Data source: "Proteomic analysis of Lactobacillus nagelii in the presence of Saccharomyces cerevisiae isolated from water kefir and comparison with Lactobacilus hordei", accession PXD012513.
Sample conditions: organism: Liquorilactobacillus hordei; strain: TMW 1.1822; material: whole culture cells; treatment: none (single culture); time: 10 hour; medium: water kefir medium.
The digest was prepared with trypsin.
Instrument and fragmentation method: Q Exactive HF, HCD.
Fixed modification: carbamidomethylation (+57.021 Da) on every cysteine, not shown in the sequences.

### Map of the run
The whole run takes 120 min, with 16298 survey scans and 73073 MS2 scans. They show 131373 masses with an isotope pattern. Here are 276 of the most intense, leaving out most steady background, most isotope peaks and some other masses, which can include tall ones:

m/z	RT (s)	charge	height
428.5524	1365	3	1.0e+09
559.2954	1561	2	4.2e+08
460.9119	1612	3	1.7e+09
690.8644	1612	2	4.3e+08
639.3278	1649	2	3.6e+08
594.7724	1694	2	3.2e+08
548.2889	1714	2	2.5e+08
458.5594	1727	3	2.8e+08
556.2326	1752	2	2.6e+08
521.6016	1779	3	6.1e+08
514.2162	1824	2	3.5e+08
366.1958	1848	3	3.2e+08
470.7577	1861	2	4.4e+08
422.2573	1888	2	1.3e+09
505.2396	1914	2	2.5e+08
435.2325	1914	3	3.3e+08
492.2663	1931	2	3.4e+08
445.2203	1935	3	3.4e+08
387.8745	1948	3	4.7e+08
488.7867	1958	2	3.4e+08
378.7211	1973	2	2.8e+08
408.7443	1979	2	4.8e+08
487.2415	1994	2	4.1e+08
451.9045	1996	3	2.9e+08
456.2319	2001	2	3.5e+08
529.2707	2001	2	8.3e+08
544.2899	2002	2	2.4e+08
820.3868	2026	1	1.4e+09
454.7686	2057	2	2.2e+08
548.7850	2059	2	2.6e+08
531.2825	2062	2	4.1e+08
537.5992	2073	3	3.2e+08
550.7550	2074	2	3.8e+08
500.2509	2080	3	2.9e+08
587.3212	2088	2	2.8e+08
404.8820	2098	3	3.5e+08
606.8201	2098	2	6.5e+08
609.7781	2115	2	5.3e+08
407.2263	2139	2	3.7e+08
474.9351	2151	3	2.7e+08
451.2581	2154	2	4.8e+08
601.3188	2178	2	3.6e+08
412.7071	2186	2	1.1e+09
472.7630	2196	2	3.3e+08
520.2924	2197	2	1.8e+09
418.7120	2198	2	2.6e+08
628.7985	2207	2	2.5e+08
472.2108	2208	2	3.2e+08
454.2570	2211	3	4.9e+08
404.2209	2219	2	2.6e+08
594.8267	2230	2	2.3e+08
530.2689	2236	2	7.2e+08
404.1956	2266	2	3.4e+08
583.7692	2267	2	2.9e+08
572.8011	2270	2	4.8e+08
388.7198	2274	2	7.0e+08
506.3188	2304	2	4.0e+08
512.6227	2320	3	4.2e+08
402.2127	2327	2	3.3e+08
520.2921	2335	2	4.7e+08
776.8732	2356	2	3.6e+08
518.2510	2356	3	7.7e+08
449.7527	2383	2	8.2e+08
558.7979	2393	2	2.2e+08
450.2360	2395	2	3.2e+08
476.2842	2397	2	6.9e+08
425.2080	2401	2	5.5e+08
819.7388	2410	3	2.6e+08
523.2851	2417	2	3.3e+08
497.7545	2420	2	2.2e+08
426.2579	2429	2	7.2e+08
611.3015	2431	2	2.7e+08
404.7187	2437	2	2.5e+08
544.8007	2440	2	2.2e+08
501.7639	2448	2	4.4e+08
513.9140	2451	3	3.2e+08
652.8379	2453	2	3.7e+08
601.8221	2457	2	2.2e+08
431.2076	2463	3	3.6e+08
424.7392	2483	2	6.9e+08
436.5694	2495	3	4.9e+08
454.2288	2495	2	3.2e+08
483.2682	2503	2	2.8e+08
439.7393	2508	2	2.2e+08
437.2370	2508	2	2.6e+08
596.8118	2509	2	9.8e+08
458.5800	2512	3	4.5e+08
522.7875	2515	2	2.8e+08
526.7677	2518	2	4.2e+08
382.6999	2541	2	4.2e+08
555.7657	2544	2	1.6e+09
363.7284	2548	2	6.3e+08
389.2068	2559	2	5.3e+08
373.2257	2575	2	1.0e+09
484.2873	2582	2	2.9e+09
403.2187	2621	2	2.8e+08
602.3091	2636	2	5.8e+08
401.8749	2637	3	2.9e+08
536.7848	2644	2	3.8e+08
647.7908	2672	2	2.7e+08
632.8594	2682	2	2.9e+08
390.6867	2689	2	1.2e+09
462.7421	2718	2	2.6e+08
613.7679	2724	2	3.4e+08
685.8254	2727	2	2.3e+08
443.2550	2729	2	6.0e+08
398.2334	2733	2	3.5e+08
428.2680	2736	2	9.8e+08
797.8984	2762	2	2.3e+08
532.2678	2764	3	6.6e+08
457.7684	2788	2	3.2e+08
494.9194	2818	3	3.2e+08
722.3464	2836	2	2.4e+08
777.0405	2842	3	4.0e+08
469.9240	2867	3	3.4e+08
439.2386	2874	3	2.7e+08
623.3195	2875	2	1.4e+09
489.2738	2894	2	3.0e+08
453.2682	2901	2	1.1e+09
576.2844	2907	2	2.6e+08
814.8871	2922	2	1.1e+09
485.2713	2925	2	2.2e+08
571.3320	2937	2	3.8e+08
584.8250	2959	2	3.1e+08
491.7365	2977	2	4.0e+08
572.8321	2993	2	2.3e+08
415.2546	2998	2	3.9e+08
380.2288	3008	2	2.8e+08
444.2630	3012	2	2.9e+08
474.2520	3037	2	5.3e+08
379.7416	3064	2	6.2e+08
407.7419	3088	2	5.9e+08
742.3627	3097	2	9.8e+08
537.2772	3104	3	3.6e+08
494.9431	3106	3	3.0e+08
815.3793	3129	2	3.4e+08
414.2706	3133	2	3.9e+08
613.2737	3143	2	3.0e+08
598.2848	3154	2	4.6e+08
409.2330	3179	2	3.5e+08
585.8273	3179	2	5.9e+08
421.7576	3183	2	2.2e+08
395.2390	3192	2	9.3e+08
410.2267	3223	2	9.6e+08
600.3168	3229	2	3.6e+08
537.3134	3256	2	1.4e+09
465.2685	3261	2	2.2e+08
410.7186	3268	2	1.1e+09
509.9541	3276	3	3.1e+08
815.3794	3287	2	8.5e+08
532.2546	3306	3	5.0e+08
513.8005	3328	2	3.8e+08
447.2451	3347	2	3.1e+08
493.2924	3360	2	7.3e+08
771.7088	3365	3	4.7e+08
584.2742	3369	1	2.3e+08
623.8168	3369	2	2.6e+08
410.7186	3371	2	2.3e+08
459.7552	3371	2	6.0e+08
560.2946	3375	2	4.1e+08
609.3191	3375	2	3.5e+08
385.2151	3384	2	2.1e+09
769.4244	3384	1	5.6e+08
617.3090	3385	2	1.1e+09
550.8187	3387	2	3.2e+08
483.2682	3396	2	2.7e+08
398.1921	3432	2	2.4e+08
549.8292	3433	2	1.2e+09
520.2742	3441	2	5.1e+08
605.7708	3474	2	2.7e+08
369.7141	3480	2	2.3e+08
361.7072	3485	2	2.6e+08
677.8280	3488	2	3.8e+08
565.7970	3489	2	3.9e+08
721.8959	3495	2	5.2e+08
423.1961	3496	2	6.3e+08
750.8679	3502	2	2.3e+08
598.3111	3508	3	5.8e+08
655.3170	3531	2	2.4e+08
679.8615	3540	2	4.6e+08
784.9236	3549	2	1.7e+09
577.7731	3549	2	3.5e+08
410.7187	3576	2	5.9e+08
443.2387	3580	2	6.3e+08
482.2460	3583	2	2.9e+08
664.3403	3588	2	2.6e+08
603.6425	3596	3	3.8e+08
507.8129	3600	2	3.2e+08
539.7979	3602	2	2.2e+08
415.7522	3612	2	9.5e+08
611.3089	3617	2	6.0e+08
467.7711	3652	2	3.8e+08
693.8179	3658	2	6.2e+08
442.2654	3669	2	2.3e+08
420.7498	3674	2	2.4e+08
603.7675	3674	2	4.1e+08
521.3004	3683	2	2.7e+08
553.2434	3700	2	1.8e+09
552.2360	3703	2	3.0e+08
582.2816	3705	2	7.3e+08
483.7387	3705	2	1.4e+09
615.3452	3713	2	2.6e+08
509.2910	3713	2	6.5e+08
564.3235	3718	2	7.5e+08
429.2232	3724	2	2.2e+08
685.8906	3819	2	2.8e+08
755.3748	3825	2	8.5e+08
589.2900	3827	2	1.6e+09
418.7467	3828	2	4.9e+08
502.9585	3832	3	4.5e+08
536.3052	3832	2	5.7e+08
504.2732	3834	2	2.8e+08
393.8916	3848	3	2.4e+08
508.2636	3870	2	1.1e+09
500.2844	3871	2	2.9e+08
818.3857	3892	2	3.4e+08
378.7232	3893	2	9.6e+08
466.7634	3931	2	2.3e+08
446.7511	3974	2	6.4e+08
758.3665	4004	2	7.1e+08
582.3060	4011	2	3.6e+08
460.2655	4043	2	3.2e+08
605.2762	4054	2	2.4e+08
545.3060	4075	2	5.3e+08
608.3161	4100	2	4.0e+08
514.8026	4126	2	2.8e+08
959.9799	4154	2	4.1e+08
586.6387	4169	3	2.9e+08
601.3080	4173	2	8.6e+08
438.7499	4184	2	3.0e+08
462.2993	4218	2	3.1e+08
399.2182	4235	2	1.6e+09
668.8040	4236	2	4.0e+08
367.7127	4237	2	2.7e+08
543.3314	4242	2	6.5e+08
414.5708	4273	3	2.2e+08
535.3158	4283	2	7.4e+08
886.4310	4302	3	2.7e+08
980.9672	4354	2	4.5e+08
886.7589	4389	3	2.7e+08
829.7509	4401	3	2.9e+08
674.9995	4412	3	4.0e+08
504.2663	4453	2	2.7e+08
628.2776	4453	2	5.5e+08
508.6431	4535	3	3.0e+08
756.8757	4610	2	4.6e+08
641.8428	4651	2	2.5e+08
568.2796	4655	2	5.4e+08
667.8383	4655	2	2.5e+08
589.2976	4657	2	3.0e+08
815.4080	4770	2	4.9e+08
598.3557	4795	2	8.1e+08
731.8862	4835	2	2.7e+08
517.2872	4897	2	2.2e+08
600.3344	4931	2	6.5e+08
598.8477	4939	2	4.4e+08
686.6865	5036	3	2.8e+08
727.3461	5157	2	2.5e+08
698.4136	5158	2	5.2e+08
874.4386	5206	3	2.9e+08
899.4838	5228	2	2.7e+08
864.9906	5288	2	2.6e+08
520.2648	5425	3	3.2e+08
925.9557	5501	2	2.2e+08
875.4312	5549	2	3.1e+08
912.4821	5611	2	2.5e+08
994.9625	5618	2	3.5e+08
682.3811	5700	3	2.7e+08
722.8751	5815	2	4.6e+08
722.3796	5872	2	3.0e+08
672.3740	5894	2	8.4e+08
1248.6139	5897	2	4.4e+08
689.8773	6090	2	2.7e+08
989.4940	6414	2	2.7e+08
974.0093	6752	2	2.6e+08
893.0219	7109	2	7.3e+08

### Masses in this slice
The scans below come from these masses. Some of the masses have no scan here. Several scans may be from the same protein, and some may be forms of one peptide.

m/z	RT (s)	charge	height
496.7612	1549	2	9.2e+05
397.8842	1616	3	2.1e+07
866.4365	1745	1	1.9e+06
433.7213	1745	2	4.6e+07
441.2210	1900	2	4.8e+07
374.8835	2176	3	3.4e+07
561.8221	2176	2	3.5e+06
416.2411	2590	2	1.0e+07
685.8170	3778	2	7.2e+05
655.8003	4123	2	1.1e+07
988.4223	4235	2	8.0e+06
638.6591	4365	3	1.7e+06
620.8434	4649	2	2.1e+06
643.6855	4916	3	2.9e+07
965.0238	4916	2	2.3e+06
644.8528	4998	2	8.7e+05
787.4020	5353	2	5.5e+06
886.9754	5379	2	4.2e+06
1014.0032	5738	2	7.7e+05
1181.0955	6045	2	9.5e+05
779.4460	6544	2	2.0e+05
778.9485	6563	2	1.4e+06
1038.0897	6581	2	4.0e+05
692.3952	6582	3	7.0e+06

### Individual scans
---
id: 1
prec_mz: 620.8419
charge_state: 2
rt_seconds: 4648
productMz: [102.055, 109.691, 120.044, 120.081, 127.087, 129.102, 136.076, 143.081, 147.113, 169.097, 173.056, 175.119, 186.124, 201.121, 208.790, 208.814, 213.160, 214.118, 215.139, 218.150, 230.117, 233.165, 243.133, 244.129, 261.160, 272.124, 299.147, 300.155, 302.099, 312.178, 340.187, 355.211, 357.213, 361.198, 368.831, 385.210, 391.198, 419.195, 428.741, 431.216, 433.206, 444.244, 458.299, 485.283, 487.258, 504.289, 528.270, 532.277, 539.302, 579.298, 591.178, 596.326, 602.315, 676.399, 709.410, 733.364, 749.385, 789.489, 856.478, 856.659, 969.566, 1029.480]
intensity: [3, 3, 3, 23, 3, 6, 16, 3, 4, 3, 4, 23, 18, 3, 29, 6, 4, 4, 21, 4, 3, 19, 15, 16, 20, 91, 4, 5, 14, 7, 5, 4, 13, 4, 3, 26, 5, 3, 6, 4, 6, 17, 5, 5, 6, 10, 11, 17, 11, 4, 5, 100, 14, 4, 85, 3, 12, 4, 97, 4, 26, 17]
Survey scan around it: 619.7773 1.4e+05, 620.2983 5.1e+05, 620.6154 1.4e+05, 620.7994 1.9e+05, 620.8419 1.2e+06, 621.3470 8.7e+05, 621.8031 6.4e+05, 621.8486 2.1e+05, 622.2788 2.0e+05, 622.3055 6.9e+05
Ions assigned: 175.12 = y1; 312.18 = y2; 539.30 = y4; 596.33 = y5; 709.41 = y6; 355.21 = y6 2+; 856.48 = y7; 428.74 = y7 2+; 969.57 = y8; 485.28 = y8 2+; 173.06 = b2; 272.12 = b3; 385.21 = b4; 532.28 = b5; 579.30 = y5-NH3; 244.13 = a3; 357.21 = a4; 213.16 = internal-VL; 233.17 = internal-LF-CO; 261.16 = internal-LF; 120.08 = imm. F
Best candidate: GDVLFIGNLHR (confidence 99%)
From: Probable septum site-determining protein MinC (minC, A0A3Q8C9B4, Liquorilactobacillus hordei)

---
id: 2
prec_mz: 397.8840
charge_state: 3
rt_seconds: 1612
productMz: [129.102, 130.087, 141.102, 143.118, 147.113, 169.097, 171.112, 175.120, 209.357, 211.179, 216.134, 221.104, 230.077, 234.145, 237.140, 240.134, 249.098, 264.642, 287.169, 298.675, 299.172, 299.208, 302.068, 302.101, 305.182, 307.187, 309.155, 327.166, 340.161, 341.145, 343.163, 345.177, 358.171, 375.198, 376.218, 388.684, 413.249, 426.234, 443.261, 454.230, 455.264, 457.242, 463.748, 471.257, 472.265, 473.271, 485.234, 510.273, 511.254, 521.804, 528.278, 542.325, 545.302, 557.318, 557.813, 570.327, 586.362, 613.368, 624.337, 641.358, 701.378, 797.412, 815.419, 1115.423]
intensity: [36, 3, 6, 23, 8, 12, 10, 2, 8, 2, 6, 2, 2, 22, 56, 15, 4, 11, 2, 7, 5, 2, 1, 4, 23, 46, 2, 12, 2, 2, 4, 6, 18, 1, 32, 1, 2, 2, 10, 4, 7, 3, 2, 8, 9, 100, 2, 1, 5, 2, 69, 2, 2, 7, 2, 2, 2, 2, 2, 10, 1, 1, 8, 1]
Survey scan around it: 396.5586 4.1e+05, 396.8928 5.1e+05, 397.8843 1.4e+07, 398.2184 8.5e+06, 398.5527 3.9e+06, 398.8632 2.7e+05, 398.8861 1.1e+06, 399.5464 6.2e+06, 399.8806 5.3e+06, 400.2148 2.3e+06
Ions assigned: 147.11 = y1; 234.15 = y2; 305.18 = y3; 376.22 = y4; 473.27 = y5; 237.14 = y5 2+; 129.10 = y1-H2O; 130.09 = y1-NH3; 216.13 = y2-H2O; 287.17 = y3-H2O; 455.26 = y5-H2O; 797.41 = b7-H2O; 141.10 = internal-PA-CO; 169.10 = internal-PA; 240.13 = internal-PAA; 327.17 = internal-PAAS; 426.23 = internal-ISQP
Best candidate: ELFISQPAASK selected as M+1 (confidence 50%)

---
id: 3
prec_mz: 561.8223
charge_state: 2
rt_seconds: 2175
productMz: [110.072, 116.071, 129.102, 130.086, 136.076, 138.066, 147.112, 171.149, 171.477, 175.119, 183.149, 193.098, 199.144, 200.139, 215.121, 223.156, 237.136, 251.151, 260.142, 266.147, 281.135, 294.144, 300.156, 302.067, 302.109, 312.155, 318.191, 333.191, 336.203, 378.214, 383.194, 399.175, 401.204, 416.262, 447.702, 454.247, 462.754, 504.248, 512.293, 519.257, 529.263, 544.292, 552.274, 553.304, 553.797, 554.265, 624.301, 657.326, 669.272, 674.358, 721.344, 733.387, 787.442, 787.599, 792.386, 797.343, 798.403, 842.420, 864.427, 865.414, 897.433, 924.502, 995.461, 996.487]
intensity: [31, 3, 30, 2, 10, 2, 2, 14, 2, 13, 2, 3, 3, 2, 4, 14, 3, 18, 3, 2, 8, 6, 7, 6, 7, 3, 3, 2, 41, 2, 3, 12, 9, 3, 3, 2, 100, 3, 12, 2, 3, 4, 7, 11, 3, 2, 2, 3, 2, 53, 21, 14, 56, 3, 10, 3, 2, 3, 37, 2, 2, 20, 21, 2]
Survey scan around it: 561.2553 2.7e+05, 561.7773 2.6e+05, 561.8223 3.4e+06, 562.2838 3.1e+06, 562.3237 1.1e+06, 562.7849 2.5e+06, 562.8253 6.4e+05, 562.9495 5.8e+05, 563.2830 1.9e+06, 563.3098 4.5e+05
Ions assigned: 175.12 = y1; 674.36 = y6; 787.44 = y7; 924.50 = y8; 462.75 = y8 2+; 512.29 = y9 2+; 199.14 = b2; 336.20 = b3; 657.33 = y6-NH3; 318.19 = b3-H2O; 171.15 = a2; 553.30 = precursor-NH3 2+; 223.16 = internal-HL-CO; 237.14 = internal-VH; 251.15 = internal-HL; 110.07 = imm. H
Best candidate: VVHLNANTVR (confidence 99%)
From: Probable septum site-determining protein MinC (minC, A0A3Q8C9B4, Liquorilactobacillus hordei)

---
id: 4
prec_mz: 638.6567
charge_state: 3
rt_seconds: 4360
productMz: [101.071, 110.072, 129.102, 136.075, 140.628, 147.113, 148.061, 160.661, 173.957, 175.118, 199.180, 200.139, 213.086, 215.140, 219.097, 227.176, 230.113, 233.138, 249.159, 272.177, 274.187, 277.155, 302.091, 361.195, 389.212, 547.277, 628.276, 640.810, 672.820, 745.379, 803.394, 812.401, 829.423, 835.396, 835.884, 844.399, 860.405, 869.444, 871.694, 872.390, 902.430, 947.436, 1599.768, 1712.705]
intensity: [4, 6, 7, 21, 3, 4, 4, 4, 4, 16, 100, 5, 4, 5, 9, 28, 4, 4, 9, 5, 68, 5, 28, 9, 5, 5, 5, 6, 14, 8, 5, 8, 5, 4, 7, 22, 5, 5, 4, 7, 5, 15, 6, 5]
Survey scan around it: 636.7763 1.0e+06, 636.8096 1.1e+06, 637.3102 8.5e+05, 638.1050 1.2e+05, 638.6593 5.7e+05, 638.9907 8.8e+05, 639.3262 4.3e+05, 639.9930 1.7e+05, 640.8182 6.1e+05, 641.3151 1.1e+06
Ions assigned: 175.12 = y1; 274.19 = y2; 389.21 = y3; 745.38 = y6; 860.41 = y7; 947.44 = y8; 672.82 = y11 2+; 844.40 = y14 2+; 227.18 = b2; 812.40 = y14-CH4SO 2+; 835.40 = y14-H2O 2+; 835.88 = y14-NH3 2+; 640.81 = b11-H2O 2+; 199.18 = a2; 215.14 = internal-TI; 110.07 = imm. H
Best candidate: IIETIHM(ox)ISDENLDVR (confidence 99%)
From: UPF0210 protein BSQ49_00315 (BSQ49_00315, A0A3Q8CKZ9, Liquorilactobacillus hordei)

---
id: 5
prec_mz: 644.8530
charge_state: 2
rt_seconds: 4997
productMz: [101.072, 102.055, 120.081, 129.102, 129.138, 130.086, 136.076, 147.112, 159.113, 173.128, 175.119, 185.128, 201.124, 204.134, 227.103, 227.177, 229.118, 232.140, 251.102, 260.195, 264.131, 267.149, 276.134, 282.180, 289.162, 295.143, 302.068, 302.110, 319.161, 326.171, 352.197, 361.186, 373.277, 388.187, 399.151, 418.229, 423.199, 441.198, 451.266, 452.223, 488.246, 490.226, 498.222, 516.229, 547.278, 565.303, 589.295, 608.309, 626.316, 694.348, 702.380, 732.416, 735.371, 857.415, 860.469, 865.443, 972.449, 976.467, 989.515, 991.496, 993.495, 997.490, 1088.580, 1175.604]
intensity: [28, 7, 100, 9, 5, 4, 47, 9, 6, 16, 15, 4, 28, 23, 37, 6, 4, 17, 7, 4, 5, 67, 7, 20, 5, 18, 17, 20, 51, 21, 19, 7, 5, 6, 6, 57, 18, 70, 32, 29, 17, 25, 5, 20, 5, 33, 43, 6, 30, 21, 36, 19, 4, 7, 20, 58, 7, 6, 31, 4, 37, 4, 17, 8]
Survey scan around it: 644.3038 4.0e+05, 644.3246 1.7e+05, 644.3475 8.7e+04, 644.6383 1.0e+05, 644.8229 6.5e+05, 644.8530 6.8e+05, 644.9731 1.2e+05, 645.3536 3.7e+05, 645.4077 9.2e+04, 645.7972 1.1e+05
Ions assigned: 147.11 = y1; 260.20 = y2; 373.28 = y3; 732.42 = y6; 860.47 = y7; 989.52 = y8; 1088.58 = y9; 1175.60 = y10; 201.12 = b2; 129.10 = y1-H2O; 130.09 = y1-NH3; 282.18 = b3-H2O; 173.13 = a2; 101.07 = imm. Q; 102.06 = imm. E
Best candidate: LSVEQTEELLK (confidence 90%)
From: DUF3847 domain-containing protein (BSQ49_12270, A0A3S6QSD1, Liquorilactobacillus hordei)

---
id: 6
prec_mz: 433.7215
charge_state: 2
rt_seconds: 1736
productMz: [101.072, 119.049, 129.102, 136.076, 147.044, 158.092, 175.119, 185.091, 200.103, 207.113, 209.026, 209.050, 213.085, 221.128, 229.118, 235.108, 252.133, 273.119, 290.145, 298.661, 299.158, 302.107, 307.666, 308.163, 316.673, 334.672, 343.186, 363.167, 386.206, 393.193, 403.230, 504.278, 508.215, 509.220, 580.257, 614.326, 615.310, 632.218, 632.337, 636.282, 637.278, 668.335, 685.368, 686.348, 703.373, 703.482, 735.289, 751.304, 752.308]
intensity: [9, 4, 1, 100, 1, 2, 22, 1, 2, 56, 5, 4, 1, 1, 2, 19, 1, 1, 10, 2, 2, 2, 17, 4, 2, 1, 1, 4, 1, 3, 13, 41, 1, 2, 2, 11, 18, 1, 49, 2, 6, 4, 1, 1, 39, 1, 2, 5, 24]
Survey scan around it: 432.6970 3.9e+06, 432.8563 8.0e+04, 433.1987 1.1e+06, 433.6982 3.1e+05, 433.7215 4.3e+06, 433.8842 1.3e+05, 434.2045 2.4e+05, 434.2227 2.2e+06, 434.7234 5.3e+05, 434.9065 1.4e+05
Ions assigned: 175.12 = y1; 290.15 = y2; 403.23 = y3; 504.28 = y4; 632.34 = y5; 316.67 = y5 2+; 703.37 = y6; 235.11 = b2; 363.17 = b3; 158.09 = y1-NH3; 273.12 = y2-NH3; 386.21 = y3-NH3; 614.33 = y5-H2O; 615.31 = y5-NH3; 307.67 = y5-H2O 2+; 685.37 = y6-H2O; 686.35 = y6-NH3; 343.19 = y6-H2O 2+; 207.11 = a2; 200.10 = internal-AQ; 229.12 = internal-LD; 101.07 = imm. Q; 136.08 = imm. Y
Best candidate: YAQTLDR (confidence 99%)
From: UPF0210 protein BSQ49_00315 (BSQ49_00315, A0A3Q8CKZ9, Liquorilactobacillus hordei)

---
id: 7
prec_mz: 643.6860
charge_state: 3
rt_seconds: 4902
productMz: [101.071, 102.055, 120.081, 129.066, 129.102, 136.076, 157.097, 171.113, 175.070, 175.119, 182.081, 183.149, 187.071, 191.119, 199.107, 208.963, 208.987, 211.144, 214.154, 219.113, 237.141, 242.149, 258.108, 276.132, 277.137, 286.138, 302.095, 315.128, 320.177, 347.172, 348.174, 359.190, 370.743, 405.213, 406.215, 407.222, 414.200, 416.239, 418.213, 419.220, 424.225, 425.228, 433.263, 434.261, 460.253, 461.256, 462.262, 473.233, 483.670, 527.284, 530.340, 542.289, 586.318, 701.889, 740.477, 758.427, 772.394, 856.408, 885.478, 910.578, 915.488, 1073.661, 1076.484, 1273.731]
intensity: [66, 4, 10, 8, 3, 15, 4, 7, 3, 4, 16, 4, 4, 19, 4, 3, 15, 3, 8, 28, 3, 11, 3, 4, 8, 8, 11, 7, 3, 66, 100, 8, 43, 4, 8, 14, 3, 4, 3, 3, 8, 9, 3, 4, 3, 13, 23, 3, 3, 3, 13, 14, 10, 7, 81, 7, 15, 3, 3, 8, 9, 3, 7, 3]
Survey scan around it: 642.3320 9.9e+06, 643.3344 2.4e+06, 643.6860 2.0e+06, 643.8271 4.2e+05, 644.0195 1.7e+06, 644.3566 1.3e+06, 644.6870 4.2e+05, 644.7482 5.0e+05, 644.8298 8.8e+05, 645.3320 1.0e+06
Ions assigned: 175.12 = y1; 530.34 = y4; 740.48 = y6; 370.74 = y6 2+; 910.58 = y8; 1073.66 = y9; 1273.73 = y11; 701.89 = y12 2+; 758.43 = y13 2+; 915.49 = y16 2+; 157.10 = b2; 286.14 = b3; 414.20 = b4; 527.28 = b5; 856.41 = b8; 1076.48 = b10; 129.10 = a2; 315.13 = internal-GEQ; 101.07 = imm. Q; 102.06 = imm. E; 136.08 = imm. Y
Best candidate: VGEQIEAEYGIPIINKR (confidence 99%)
From: UPF0210 protein BSQ49_00315 (BSQ49_00315, A0A3Q8CKZ9, Liquorilactobacillus hordei)

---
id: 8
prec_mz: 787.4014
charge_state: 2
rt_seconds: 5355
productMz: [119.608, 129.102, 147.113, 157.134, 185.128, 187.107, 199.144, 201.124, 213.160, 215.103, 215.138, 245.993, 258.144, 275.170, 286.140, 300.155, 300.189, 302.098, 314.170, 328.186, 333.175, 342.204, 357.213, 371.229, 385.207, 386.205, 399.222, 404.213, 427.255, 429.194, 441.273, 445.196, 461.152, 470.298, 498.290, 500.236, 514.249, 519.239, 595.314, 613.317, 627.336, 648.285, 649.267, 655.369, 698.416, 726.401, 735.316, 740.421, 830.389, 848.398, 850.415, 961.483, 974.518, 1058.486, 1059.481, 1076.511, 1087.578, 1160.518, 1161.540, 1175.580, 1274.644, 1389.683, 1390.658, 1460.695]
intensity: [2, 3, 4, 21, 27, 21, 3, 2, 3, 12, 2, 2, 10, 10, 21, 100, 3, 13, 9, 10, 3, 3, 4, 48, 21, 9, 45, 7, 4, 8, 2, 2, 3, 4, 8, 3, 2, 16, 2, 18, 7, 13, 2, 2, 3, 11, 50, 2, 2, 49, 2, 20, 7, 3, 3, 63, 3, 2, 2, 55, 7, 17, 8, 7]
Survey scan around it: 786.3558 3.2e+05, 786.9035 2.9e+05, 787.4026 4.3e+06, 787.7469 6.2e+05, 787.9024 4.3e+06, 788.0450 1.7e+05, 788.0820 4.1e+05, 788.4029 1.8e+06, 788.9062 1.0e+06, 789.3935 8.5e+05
Ions assigned: 147.11 = y1; 275.17 = y2; 404.21 = y3; 519.24 = y4; 648.29 = y5; 735.32 = y6; 848.40 = y7; 961.48 = y8; 1076.51 = y9; 1175.58 = y10; 1274.64 = y11; 1389.68 = y12; 1460.70 = y13; 185.13 = b2; 300.16 = b3; 399.22 = b4; 498.29 = b5; 613.32 = b6; 726.40 = b7; 129.10 = y1-H2O; 258.14 = y2-NH3; 386.21 = y3-H2O; 830.39 = y7-H2O; 1058.49 = y9-H2O; 1059.48 = y9-NH3; 595.31 = b6-H2O; 157.13 = a2; 371.23 = a4; 470.30 = a5; 187.11 = internal-DV-CO; 199.14 = internal-VV; 201.12 = internal-IS; 215.10 = internal-DV; 286.14 = internal-ADV; 314.17 = internal-DVV; 328.19 = internal-VDI; 342.20 = internal-DII; 385.21 = internal-ADVV; 427.26 = internal-VVDI; 429.19 = internal-DVVD; 441.27 = internal-VDII; 461.15 = internal-SEDE
Best candidate: IADVVDIISEDEQK (confidence 99%)
From: Probable septum site-determining protein MinC (minC, A0A3Q8C9B4, Liquorilactobacillus hordei)

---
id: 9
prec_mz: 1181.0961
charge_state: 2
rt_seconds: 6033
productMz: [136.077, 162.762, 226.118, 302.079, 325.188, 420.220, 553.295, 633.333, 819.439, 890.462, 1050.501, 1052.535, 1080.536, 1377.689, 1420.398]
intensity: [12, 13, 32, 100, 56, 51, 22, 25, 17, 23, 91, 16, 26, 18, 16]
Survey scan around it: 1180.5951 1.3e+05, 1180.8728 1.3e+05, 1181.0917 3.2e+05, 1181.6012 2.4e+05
Ions assigned: 420.22 = y4; 633.33 = y6; 819.44 = y8; 890.46 = y9; 1050.50 = y10; 1377.69 = y13; 1080.54 = y20 2+; 226.12 = internal-PQ; 325.19 = internal-PQV; 553.30 = internal-PQVLD
Best candidate: SLPQVLDETDLVCASVNVGSTR selected as M+1 (confidence 90%)
From: UPF0210 protein BSQ49_00315 (BSQ49_00315, A0A3Q8CKZ9, Liquorilactobacillus hordei)

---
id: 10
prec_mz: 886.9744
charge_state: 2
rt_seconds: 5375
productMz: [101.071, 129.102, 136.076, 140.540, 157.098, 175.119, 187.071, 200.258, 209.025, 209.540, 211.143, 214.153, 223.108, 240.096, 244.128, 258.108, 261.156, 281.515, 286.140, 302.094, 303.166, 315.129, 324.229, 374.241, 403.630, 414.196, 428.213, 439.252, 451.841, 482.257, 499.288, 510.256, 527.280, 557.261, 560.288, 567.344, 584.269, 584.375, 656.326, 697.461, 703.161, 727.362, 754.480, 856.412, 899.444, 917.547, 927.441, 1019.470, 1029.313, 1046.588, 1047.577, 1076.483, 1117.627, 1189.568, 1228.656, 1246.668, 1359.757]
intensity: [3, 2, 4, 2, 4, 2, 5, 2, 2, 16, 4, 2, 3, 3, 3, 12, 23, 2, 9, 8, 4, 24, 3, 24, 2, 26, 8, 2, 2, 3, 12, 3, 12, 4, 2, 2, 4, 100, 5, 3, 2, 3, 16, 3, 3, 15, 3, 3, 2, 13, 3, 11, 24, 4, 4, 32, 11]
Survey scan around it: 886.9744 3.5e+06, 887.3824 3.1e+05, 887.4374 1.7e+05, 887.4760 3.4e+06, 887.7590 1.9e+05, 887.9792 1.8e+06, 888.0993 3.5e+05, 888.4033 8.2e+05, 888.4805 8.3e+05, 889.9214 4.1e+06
Against scan 7, the neutral mass is about 156.10 Da lighter. Recurring here: that scan's b2, b3, b4, b5, b8 and b10. Shifted by that mass: scan 7's y4 to 374.24 (y3 here), y6 to 584.38 (y5 here), y8 to 754.48 (y7 here), y9 to 917.55 (y8 here), y11 to 1117.63 (y10 here).
Ions assigned: 261.16 = y2; 374.24 = y3; 584.38 = y5; 697.46 = y6; 754.48 = y7; 917.55 = y8; 1046.59 = y9; 1117.63 = y10; 1246.67 = y11; 1359.76 = y12; 157.10 = b2; 286.14 = b3; 414.20 = b4; 527.28 = b5; 656.33 = b6; 727.36 = b7; 856.41 = b8; 1019.47 = b9; 1076.48 = b10; 1189.57 = b11; 244.13 = y2-NH3; 567.34 = y5-NH3; 1228.66 = y11-H2O; 510.26 = b5-NH3; 129.10 = a2; 499.29 = a5; 187.07 = internal-GE; 211.14 = internal-IP; 240.10 = internal-EQ-H2O; 258.11 = internal-EQ; 315.13 = internal-GEQ; 324.23 = internal-IPI; 428.21 = internal-GEQI; 101.07 = imm. Q; 136.08 = imm. Y
Best candidate: VGEQIEAEYGIPIINK (confidence 99%)
From: UPF0210 protein BSQ49_00315 (BSQ49_00315, A0A3Q8CKZ9, Liquorilactobacillus hordei)

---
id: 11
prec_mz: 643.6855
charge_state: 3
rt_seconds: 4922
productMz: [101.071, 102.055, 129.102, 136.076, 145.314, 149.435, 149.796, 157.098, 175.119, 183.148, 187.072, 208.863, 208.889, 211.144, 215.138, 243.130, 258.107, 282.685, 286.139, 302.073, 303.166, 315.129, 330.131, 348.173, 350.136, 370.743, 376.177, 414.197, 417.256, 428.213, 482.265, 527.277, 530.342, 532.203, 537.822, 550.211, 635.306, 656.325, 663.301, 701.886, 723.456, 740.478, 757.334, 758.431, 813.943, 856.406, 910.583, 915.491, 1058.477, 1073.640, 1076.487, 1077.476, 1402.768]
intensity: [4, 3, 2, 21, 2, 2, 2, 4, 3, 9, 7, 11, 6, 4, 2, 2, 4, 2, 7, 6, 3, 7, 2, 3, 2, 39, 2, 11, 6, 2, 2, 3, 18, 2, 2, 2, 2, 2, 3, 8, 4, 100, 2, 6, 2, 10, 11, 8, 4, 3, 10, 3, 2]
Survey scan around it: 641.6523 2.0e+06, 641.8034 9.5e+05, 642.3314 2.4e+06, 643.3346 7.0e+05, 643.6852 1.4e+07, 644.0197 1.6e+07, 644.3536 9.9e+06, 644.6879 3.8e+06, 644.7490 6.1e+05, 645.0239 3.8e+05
Same precursor as scan 7 and at about the same time. Shared peaks include that scan's y4, y6, y6 2+, y8, y9, y12 2+, y13 2+ and y16 2+.
Ions assigned: 175.12 = y1; 417.26 = y3; 530.34 = y4; 740.48 = y6; 370.74 = y6 2+; 910.58 = y8; 1073.64 = y9; 1402.77 = y12; 701.89 = y12 2+; 758.43 = y13 2+; 915.49 = y16 2+; 157.10 = b2; 286.14 = b3; 414.20 = b4; 527.28 = b5; 656.33 = b6; 856.41 = b8; 1076.49 = b10; 723.46 = y6-NH3; 813.94 = y14-NH3 2+; 1058.48 = b10-H2O; 129.10 = a2; 183.15 = internal-IP-CO; 187.07 = internal-GE; 211.14 = internal-IP; 258.11 = internal-EQ; 315.13 = internal-GEQ; 330.13 = internal-EAE; 350.14 = internal-EYG; 428.21 = internal-GEQI; 101.07 = imm. Q; 102.06 = imm. E; 136.08 = imm. Y
Best candidate: VGEQIEAEYGIPIINKR (confidence 99%)
From: UPF0210 protein BSQ49_00315 (BSQ49_00315, A0A3Q8CKZ9, Liquorilactobacillus hordei)

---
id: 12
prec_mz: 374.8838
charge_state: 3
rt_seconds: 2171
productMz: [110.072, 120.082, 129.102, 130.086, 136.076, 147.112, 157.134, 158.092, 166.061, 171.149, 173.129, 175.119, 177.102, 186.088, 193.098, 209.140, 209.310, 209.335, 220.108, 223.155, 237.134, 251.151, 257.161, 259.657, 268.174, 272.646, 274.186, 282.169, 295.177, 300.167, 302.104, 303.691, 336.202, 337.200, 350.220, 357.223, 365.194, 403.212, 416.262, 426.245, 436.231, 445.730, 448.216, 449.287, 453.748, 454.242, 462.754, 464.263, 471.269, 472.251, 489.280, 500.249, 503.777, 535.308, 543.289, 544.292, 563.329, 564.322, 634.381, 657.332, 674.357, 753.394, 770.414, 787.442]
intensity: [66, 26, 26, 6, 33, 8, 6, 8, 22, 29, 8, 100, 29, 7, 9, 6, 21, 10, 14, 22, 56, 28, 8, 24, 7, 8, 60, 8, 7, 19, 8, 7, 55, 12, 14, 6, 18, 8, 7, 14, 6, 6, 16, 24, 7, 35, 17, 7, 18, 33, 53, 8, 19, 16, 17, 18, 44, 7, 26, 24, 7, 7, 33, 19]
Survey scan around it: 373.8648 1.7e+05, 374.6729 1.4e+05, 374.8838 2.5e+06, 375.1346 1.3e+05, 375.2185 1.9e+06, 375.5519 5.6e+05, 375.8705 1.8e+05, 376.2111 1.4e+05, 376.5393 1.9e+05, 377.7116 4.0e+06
Same neutral mass as scan 3, in a different charge state and at about the same time. The peaks in common include scan 3's b3, y1, y6, y7 and y8 2+.
Ions assigned: 175.12 = y1; 274.19 = y2; 489.28 = y4; 674.36 = y6; 787.44 = y7; 462.75 = y8 2+; 336.20 = b3; 449.29 = b4; 563.33 = b5; 282.17 = b5 2+; 158.09 = y1-NH3; 257.16 = y2-NH3; 357.22 = y3-H2O; 471.27 = y4-H2O; 472.25 = y4-NH3; 543.29 = y5-NH3; 657.33 = y6-NH3; 770.41 = y7-NH3; 453.75 = y8-H2O 2+; 454.24 = y8-NH3 2+; 503.78 = y9-NH3 2+; 171.15 = a2; 186.09 = internal-NA; 209.14 = internal-VH-CO; 223.16 = internal-HL-CO; 237.13 = internal-VH; 251.15 = internal-HL; 350.22 = internal-VHL; 365.19 = internal-HLN; 436.23 = internal-HLNA; 464.26 = internal-VHLN; 110.07 = imm. H
Best candidate: VVHLNANTVR (confidence 99%)
From: Probable septum site-determining protein MinC (minC, A0A3Q8C9B4, Liquorilactobacillus hordei)

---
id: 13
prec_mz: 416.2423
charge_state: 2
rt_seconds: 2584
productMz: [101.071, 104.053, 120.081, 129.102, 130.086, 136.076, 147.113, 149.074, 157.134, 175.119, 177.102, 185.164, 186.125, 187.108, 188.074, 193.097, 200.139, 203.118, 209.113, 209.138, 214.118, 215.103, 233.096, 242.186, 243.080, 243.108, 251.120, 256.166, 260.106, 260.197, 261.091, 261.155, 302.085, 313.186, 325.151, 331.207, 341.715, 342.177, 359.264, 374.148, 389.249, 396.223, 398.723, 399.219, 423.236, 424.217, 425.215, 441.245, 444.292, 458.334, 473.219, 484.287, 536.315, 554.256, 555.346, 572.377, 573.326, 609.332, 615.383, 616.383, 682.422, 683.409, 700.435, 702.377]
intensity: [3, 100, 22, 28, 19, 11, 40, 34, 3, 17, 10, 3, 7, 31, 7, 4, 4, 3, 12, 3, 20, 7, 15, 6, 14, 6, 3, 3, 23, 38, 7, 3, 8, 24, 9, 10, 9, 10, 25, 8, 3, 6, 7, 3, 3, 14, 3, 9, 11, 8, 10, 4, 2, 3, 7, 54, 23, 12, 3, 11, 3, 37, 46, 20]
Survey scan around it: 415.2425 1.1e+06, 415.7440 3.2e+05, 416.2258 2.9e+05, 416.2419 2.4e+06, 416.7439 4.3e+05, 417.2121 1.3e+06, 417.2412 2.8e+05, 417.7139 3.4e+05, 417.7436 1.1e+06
Ions assigned: 147.11 = y1; 260.20 = y2; 359.26 = y3; 458.33 = y4; 572.38 = y5; 700.44 = y6; 260.11 = b2; 374.15 = b3; 473.22 = b4; 129.10 = y1-H2O; 130.09 = y1-NH3; 242.19 = y2-H2O; 555.35 = y5-NH3; 683.41 = y6-NH3; 243.08 = b2-NH3; 186.13 = internal-NV-CO; 214.12 = internal-NV; 243.11 = internal-QN; 313.19 = internal-NVV; 342.18 = internal-QNV; 441.25 = internal-QNVV; 101.07 = imm. Q; 104.05 = imm. M
Best candidate: MQNVVLK (confidence 99%)
From: Probable septum site-determining protein MinC (minC, A0A3Q8C9B4, Liquorilactobacillus hordei)

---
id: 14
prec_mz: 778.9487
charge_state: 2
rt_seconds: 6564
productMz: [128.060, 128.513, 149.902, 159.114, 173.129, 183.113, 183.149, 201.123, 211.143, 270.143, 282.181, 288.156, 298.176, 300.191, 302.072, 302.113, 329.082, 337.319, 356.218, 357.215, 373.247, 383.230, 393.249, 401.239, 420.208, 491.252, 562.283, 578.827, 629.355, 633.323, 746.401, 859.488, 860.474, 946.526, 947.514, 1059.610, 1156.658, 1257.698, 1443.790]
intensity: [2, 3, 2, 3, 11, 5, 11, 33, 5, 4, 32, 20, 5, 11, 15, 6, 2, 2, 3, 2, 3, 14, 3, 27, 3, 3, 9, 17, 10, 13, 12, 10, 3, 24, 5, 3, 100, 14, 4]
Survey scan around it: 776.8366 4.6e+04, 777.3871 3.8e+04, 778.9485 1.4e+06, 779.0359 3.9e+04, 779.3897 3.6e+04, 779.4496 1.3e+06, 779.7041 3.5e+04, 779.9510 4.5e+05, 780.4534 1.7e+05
Ions assigned: 420.21 = y4; 491.25 = y5; 562.28 = y6; 633.32 = y7; 746.40 = y8; 859.49 = y9; 946.53 = y10; 1059.61 = y11; 1156.66 = y12; 578.83 = y12 2+; 1257.70 = y13; 629.36 = y13 2+; 1443.79 = y15; 201.12 = b2; 300.19 = b3; 401.24 = b4; 183.11 = b2-H2O; 282.18 = b3-H2O; 383.23 = b4-H2O; 173.13 = a2; 373.25 = a4; 183.15 = internal-PI-CO; 211.14 = internal-PI; 270.14 = internal-SVT-H2O; 288.16 = internal-SVT; 298.18 = internal-VTP
Best candidate: ISVTPISIIAAASADK (confidence 99%)
From: UPF0210 protein BSQ49_00315 (BSQ49_00315, A0A3Q8CKZ9, Liquorilactobacillus hordei)

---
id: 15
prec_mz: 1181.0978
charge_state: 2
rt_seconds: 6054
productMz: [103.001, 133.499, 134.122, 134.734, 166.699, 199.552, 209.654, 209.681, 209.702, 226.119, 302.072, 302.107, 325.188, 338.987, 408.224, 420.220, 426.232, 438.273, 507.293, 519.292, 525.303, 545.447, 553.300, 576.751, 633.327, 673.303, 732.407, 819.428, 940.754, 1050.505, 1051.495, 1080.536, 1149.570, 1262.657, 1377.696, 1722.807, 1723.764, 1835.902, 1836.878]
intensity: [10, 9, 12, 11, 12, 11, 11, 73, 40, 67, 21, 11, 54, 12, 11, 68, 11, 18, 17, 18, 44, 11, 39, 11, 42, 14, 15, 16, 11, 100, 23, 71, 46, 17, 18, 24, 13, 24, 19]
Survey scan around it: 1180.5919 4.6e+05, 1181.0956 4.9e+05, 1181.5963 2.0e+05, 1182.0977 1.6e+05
Ions assigned: 420.22 = y4; 519.29 = y5; 633.33 = y6; 732.41 = y7; 819.43 = y8; 1050.51 = y10; 1149.57 = y11; 1262.66 = y12; 1377.70 = y13; 1722.81 = y16; 1835.90 = y17; 1080.54 = y20 2+; 426.23 = b4; 525.30 = b5; 408.22 = b4-H2O; 507.29 = b5-H2O; 226.12 = internal-PQ; 325.19 = internal-PQV; 438.27 = internal-LPQV; 553.30 = internal-PQVLD
Best candidate: SLPQVLDETDLVCASVNVGSTR selected as M+1 (confidence 99%)
From: UPF0210 protein BSQ49_00315 (BSQ49_00315, A0A3Q8CKZ9, Liquorilactobacillus hordei)

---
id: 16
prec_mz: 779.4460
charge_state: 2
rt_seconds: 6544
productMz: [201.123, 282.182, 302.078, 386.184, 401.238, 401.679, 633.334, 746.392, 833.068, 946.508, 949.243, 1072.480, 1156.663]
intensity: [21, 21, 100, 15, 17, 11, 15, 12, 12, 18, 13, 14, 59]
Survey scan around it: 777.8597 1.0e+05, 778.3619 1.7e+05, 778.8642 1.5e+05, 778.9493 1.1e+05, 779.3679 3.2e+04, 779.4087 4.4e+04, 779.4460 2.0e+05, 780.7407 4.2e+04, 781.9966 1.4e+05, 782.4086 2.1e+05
Ions assigned: 746.39 = y8; 946.51 = y10; 1156.66 = y12; 201.12 = b2; 401.24 = b4; 282.18 = b3-H2O
Best candidate: ISVTPISIIAAASADK selected as M+1 (confidence 90%)
From: UPF0210 protein BSQ49_00315 (BSQ49_00315, A0A3Q8CKZ9, Liquorilactobacillus hordei)

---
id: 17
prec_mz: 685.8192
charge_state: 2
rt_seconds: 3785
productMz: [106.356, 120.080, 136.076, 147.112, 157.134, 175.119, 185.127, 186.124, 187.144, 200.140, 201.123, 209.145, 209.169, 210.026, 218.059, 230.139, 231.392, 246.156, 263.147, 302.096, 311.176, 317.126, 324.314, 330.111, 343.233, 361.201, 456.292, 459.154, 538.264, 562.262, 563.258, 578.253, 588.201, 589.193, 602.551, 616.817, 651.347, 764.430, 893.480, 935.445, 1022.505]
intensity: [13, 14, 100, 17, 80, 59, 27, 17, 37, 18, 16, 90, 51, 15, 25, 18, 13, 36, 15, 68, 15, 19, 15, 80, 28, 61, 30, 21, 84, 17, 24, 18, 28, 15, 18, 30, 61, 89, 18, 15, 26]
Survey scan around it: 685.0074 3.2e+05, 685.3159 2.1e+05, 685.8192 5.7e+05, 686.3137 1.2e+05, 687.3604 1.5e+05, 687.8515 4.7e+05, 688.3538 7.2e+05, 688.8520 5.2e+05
Ions assigned: nothing assigned
Best candidate: unidentified

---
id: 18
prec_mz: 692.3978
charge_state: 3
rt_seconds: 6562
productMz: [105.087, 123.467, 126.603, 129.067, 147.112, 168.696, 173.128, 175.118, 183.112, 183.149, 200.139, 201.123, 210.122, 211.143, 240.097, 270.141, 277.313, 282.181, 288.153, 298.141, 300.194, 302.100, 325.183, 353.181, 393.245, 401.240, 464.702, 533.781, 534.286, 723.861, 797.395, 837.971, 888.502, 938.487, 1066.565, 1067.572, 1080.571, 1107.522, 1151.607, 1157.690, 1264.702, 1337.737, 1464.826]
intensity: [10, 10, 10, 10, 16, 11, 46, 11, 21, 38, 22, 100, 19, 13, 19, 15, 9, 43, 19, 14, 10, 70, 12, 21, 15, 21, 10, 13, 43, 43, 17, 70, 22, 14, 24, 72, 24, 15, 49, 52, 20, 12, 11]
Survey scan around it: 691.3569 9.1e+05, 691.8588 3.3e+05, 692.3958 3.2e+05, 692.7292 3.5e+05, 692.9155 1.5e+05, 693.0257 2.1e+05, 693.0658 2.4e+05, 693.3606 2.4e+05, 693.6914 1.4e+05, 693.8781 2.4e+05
Against scan 14, this peptide measures about 518.29 Da heavier. Shared peaks include scan 14's b2, b3 and b4. Shifted by that mass: scan 14's y4 to 938.49 (y8 here), y6 to 1080.57 (y10 here), y7 to 1151.61 (y11 here), y8 to 1264.70 (y12 here), y10 to 1464.83 (y14 here).
Ions assigned: 147.11 = y1; 938.49 = y8; 1080.57 = y10; 1151.61 = y11; 1264.70 = y12; 1464.83 = y14; 837.97 = y16 2+; 888.50 = y17 2+; 201.12 = b2; 300.19 = b3; 401.24 = b4; 183.11 = b2-H2O; 282.18 = b3-H2O; 173.13 = a2; 183.15 = internal-PI-CO; 211.14 = internal-PI; 288.15 = internal-SVT
Best candidate: ISVTPISIIAAASADKNYLK (confidence 90%)
From: UPF0210 protein BSQ49_00315 (BSQ49_00315, A0A3Q8CKZ9, Liquorilactobacillus hordei)

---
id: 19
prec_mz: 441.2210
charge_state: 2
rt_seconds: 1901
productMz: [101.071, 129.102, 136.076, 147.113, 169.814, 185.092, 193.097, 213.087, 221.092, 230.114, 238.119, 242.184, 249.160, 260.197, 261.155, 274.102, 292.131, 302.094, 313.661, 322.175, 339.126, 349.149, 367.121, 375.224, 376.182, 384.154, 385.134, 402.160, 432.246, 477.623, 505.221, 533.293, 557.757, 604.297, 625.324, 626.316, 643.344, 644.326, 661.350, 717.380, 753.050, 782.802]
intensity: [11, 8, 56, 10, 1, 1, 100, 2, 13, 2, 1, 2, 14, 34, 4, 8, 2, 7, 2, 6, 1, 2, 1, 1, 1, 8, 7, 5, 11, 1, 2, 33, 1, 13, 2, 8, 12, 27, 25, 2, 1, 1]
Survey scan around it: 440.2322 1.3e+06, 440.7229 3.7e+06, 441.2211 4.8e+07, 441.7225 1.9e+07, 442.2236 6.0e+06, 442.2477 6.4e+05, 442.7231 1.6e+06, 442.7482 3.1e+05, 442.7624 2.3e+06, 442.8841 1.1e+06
Ions assigned: 147.11 = y1; 260.20 = y2; 375.22 = y3; 432.25 = y4; 533.29 = y5; 661.35 = y6; 221.09 = b2; 349.15 = b3; 129.10 = y1-H2O; 242.18 = y2-H2O; 643.34 = y6-H2O; 644.33 = y6-NH3; 322.18 = y6-H2O 2+; 193.10 = a2; 230.11 = internal-QT; 274.10 = internal-TGD; 292.13 = internal-YQ; 402.16 = internal-QTGD; 101.07 = imm. Q; 136.08 = imm. Y
Best candidate: GYQTGDLK (confidence 99%)
From: UPF0210 protein BSQ49_00315 (BSQ49_00315, A0A3Q8CKZ9, Liquorilactobacillus hordei)

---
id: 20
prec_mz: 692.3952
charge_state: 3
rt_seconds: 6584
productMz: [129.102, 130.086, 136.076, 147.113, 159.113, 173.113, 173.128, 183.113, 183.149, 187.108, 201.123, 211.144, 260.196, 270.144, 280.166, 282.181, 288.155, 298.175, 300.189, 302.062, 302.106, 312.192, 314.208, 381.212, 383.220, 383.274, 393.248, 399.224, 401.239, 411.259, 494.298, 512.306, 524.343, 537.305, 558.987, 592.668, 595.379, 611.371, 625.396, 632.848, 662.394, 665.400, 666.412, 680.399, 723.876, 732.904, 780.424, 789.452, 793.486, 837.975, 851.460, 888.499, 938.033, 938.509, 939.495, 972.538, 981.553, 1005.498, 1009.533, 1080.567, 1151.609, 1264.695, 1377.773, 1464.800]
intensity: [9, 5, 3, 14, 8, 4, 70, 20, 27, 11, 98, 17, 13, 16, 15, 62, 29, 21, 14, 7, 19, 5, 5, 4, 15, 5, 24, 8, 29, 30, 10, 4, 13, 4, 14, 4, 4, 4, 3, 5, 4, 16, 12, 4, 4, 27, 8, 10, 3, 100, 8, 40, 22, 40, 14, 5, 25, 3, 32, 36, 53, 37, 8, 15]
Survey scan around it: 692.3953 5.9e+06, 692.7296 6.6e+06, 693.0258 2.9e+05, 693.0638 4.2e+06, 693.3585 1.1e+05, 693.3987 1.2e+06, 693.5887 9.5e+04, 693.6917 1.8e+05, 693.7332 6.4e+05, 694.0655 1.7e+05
Same precursor as scan 18 and at about the same time. Recurring here: that scan's b4, y1, y10, y11, y12, y14, y16 2+ and y17 2+.
Ions assigned: 147.11 = y1; 260.20 = y2; 537.31 = y4; 665.40 = y5; 780.42 = y6; 851.46 = y7; 1009.53 = y9; 1080.57 = y10; 1151.61 = y11; 1264.70 = y12; 632.85 = y12 2+; 1377.77 = y13; 1464.80 = y14; 732.90 = y14 2+; 789.45 = y15 2+; 837.98 = y16 2+; 888.50 = y17 2+; 592.67 = y17 3+; 938.03 = y18 2+; 981.55 = y19 2+; 201.12 = b2; 300.19 = b3; 401.24 = b4; 611.37 = b6; 129.10 = y1-H2O; 130.09 = y1-NH3; 972.54 = y19-H2O 2+; 183.11 = b2-H2O; 282.18 = b3-H2O; 680.40 = b7-H2O; 793.49 = b8-H2O; 173.13 = a2; 159.11 = internal-SV-CO; 183.15 = internal-PI-CO; 187.11 = internal-SV; 211.14 = internal-PI; 270.14 = internal-SVT-H2O; 280.17 = internal-VTP-H2O; 288.16 = internal-SVT; 298.18 = internal-VTP; 312.19 = internal-TPI; 314.21 = internal-ISI; 399.22 = internal-TPIS; 411.26 = internal-VTPI; 524.34 = internal-PISII; 595.38 = internal-PISIIA; 136.08 = imm. Y
Best candidate: ISVTPISIIAAASADKNYLK (confidence 99%)
From: UPF0210 protein BSQ49_00315 (BSQ49_00315, A0A3Q8CKZ9, Liquorilactobacillus hordei)

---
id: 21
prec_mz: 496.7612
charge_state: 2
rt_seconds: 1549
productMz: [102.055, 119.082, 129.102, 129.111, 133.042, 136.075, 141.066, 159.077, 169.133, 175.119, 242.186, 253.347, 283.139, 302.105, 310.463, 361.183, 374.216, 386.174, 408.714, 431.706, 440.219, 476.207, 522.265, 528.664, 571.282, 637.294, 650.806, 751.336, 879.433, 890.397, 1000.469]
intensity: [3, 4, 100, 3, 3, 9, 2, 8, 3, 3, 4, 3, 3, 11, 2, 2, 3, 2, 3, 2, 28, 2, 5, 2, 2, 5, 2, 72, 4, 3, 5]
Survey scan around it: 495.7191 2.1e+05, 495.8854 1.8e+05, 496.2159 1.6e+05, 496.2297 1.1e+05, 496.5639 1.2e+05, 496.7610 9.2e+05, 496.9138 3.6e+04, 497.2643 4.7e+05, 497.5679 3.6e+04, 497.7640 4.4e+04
Ions assigned: 522.27 = y4; 637.29 = y5; 751.34 = y6; 879.43 = y7; 440.22 = y7 2+; 242.19 = b2; 431.71 = y7-NH3 2+; 136.08 = imm. Y
Best candidate: LKNDRPSY (confidence 99%)
From: DUF3847 domain-containing protein (BSQ49_12270, A0A3S6QSD1, Liquorilactobacillus hordei)

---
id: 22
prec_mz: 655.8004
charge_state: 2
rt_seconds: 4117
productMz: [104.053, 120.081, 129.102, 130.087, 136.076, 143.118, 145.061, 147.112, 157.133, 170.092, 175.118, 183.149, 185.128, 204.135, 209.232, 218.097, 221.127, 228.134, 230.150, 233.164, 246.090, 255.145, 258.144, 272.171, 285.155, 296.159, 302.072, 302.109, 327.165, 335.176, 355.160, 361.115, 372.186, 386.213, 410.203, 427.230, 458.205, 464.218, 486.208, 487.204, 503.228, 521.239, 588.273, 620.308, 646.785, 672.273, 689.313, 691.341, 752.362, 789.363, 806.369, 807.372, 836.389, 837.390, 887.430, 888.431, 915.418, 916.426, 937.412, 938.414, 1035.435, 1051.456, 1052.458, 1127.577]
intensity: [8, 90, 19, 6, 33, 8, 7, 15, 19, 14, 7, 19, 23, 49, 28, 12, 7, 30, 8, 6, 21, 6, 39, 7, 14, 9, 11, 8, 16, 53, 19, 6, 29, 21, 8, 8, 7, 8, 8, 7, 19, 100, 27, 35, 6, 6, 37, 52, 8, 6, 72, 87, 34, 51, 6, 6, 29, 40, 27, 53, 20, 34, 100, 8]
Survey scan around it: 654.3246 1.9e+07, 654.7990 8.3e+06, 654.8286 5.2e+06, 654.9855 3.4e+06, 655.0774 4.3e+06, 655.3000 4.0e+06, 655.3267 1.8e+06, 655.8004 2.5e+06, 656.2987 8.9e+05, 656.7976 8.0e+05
Ions assigned: 147.11 = y1; 204.14 = y2; 335.18 = y3; 464.22 = y4; 521.24 = y5; 620.31 = y6; 691.34 = y7; 806.37 = y8; 937.41 = y9; 1051.46 = y10; 145.06 = b2; 258.14 = b3; 372.19 = b4; 503.23 = b5; 129.10 = y1-H2O; 130.09 = y1-NH3; 355.16 = b4-NH3; 672.27 = b7-NH3; 230.15 = a3; 228.13 = internal-AVG; 285.16 = internal-GIN; 361.12 = internal-NMD; 104.05 = imm. M; 807.37 = y8 isotope; 938.41 = y9 isotope; 1052.46 = y10 isotope
Best candidate: SGINMDAVGEMGK selected as M+2 (confidence 99%)
From: UPF0210 protein BSQ49_00315 (BSQ49_00315, A0A3Q8CKZ9, Liquorilactobacillus hordei)

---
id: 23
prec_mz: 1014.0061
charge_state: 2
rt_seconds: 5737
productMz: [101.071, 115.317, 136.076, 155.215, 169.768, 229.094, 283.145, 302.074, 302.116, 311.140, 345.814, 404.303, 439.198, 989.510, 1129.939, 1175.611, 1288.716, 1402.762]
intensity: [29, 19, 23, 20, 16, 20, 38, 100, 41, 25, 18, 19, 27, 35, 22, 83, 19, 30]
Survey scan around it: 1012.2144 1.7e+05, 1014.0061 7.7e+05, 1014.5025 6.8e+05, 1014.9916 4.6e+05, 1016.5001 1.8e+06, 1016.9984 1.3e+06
Ions assigned: 989.51 = y8; 1175.61 = y10; 1288.72 = y11; 1402.76 = y12; 311.14 = b2; 439.20 = b3; 283.15 = a2; 101.07 = imm. Q; 136.08 = imm. Y
Best candidate: YFQADNLSVEQTEELLK (confidence 90%)
From: DUF3847 domain-containing protein (BSQ49_12270, A0A3S6QSD1, Liquorilactobacillus hordei)

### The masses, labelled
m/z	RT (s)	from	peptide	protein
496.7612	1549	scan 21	LKNDRPSY	DUF3847 domain-containing protein (A0A3S6QSD1)
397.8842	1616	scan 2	ELFISQPAASK selected as M+1 (uncertain)	-
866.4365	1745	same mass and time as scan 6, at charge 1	YAQTLDR	UPF0210 protein BSQ49_00315 (A0A3Q8CKZ9)
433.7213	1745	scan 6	YAQTLDR	UPF0210 protein BSQ49_00315 (A0A3Q8CKZ9)
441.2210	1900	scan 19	GYQTGDLK	UPF0210 protein BSQ49_00315 (A0A3Q8CKZ9)
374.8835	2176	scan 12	VVHLNANTVR	minC
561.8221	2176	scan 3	VVHLNANTVR	minC
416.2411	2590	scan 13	MQNVVLK	minC
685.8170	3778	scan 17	unlabelled	-
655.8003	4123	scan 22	SGINMDAVGEMGK selected as M+2	UPF0210 protein BSQ49_00315 (A0A3Q8CKZ9)
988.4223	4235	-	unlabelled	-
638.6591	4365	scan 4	IIETIHM(ox)ISDENLDVR	UPF0210 protein BSQ49_00315 (A0A3Q8CKZ9)
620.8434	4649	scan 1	GDVLFIGNLHR	minC
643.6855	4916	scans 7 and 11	VGEQIEAEYGIPIINKR	UPF0210 protein BSQ49_00315 (A0A3Q8CKZ9)
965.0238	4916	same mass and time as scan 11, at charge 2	VGEQIEAEYGIPIINKR	UPF0210 protein BSQ49_00315 (A0A3Q8CKZ9)
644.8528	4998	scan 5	LSVEQTEELLK	DUF3847 domain-containing protein (A0A3S6QSD1)
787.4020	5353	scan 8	IADVVDIISEDEQK	minC
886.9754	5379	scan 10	VGEQIEAEYGIPIINK	UPF0210 protein BSQ49_00315 (A0A3Q8CKZ9)
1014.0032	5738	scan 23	YFQADNLSVEQTEELLK	DUF3847 domain-containing protein (A0A3S6QSD1)
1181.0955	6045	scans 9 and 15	SLPQVLDETDLVCASVNVGSTR selected as M+1	UPF0210 protein BSQ49_00315 (A0A3Q8CKZ9)
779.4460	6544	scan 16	ISVTPISIIAAASADK selected as M+1	UPF0210 protein BSQ49_00315 (A0A3Q8CKZ9)
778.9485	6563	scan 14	ISVTPISIIAAASADK	UPF0210 protein BSQ49_00315 (A0A3Q8CKZ9)
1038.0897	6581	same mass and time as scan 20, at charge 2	ISVTPISIIAAASADKNYLK	UPF0210 protein BSQ49_00315 (A0A3Q8CKZ9)
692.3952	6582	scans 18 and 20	ISVTPISIIAAASADKNYLK	UPF0210 protein BSQ49_00315 (A0A3Q8CKZ9)

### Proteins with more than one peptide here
- Scans 1, 3, 8, 12 and 13: 4 peptides of Probable septum site-determining protein MinC (minC, A0A3Q8C9B4, Liquorilactobacillus hordei). These scans cover residues 1-7, 101-110, 119-129 and 173-186 of its 225 residues.
- Scans 4, 6, 7, 9, 10, 11, 14, 15, 16, 18, 19, 20 and 22: 9 peptides of UPF0210 protein BSQ49_00315 (BSQ49_00315, A0A3Q8CKZ9, Liquorilactobacillus hordei). These scans cover residues 6-21, 58-101, 121-128 and 132-166 of its 447 residues.
- Scans 5, 21 and 23: 3 peptides of DUF3847 domain-containing protein (BSQ49_12270, A0A3S6QSD1, Liquorilactobacillus hordei). These scans cover residues 55-71 and 85-92 of its 92 residues.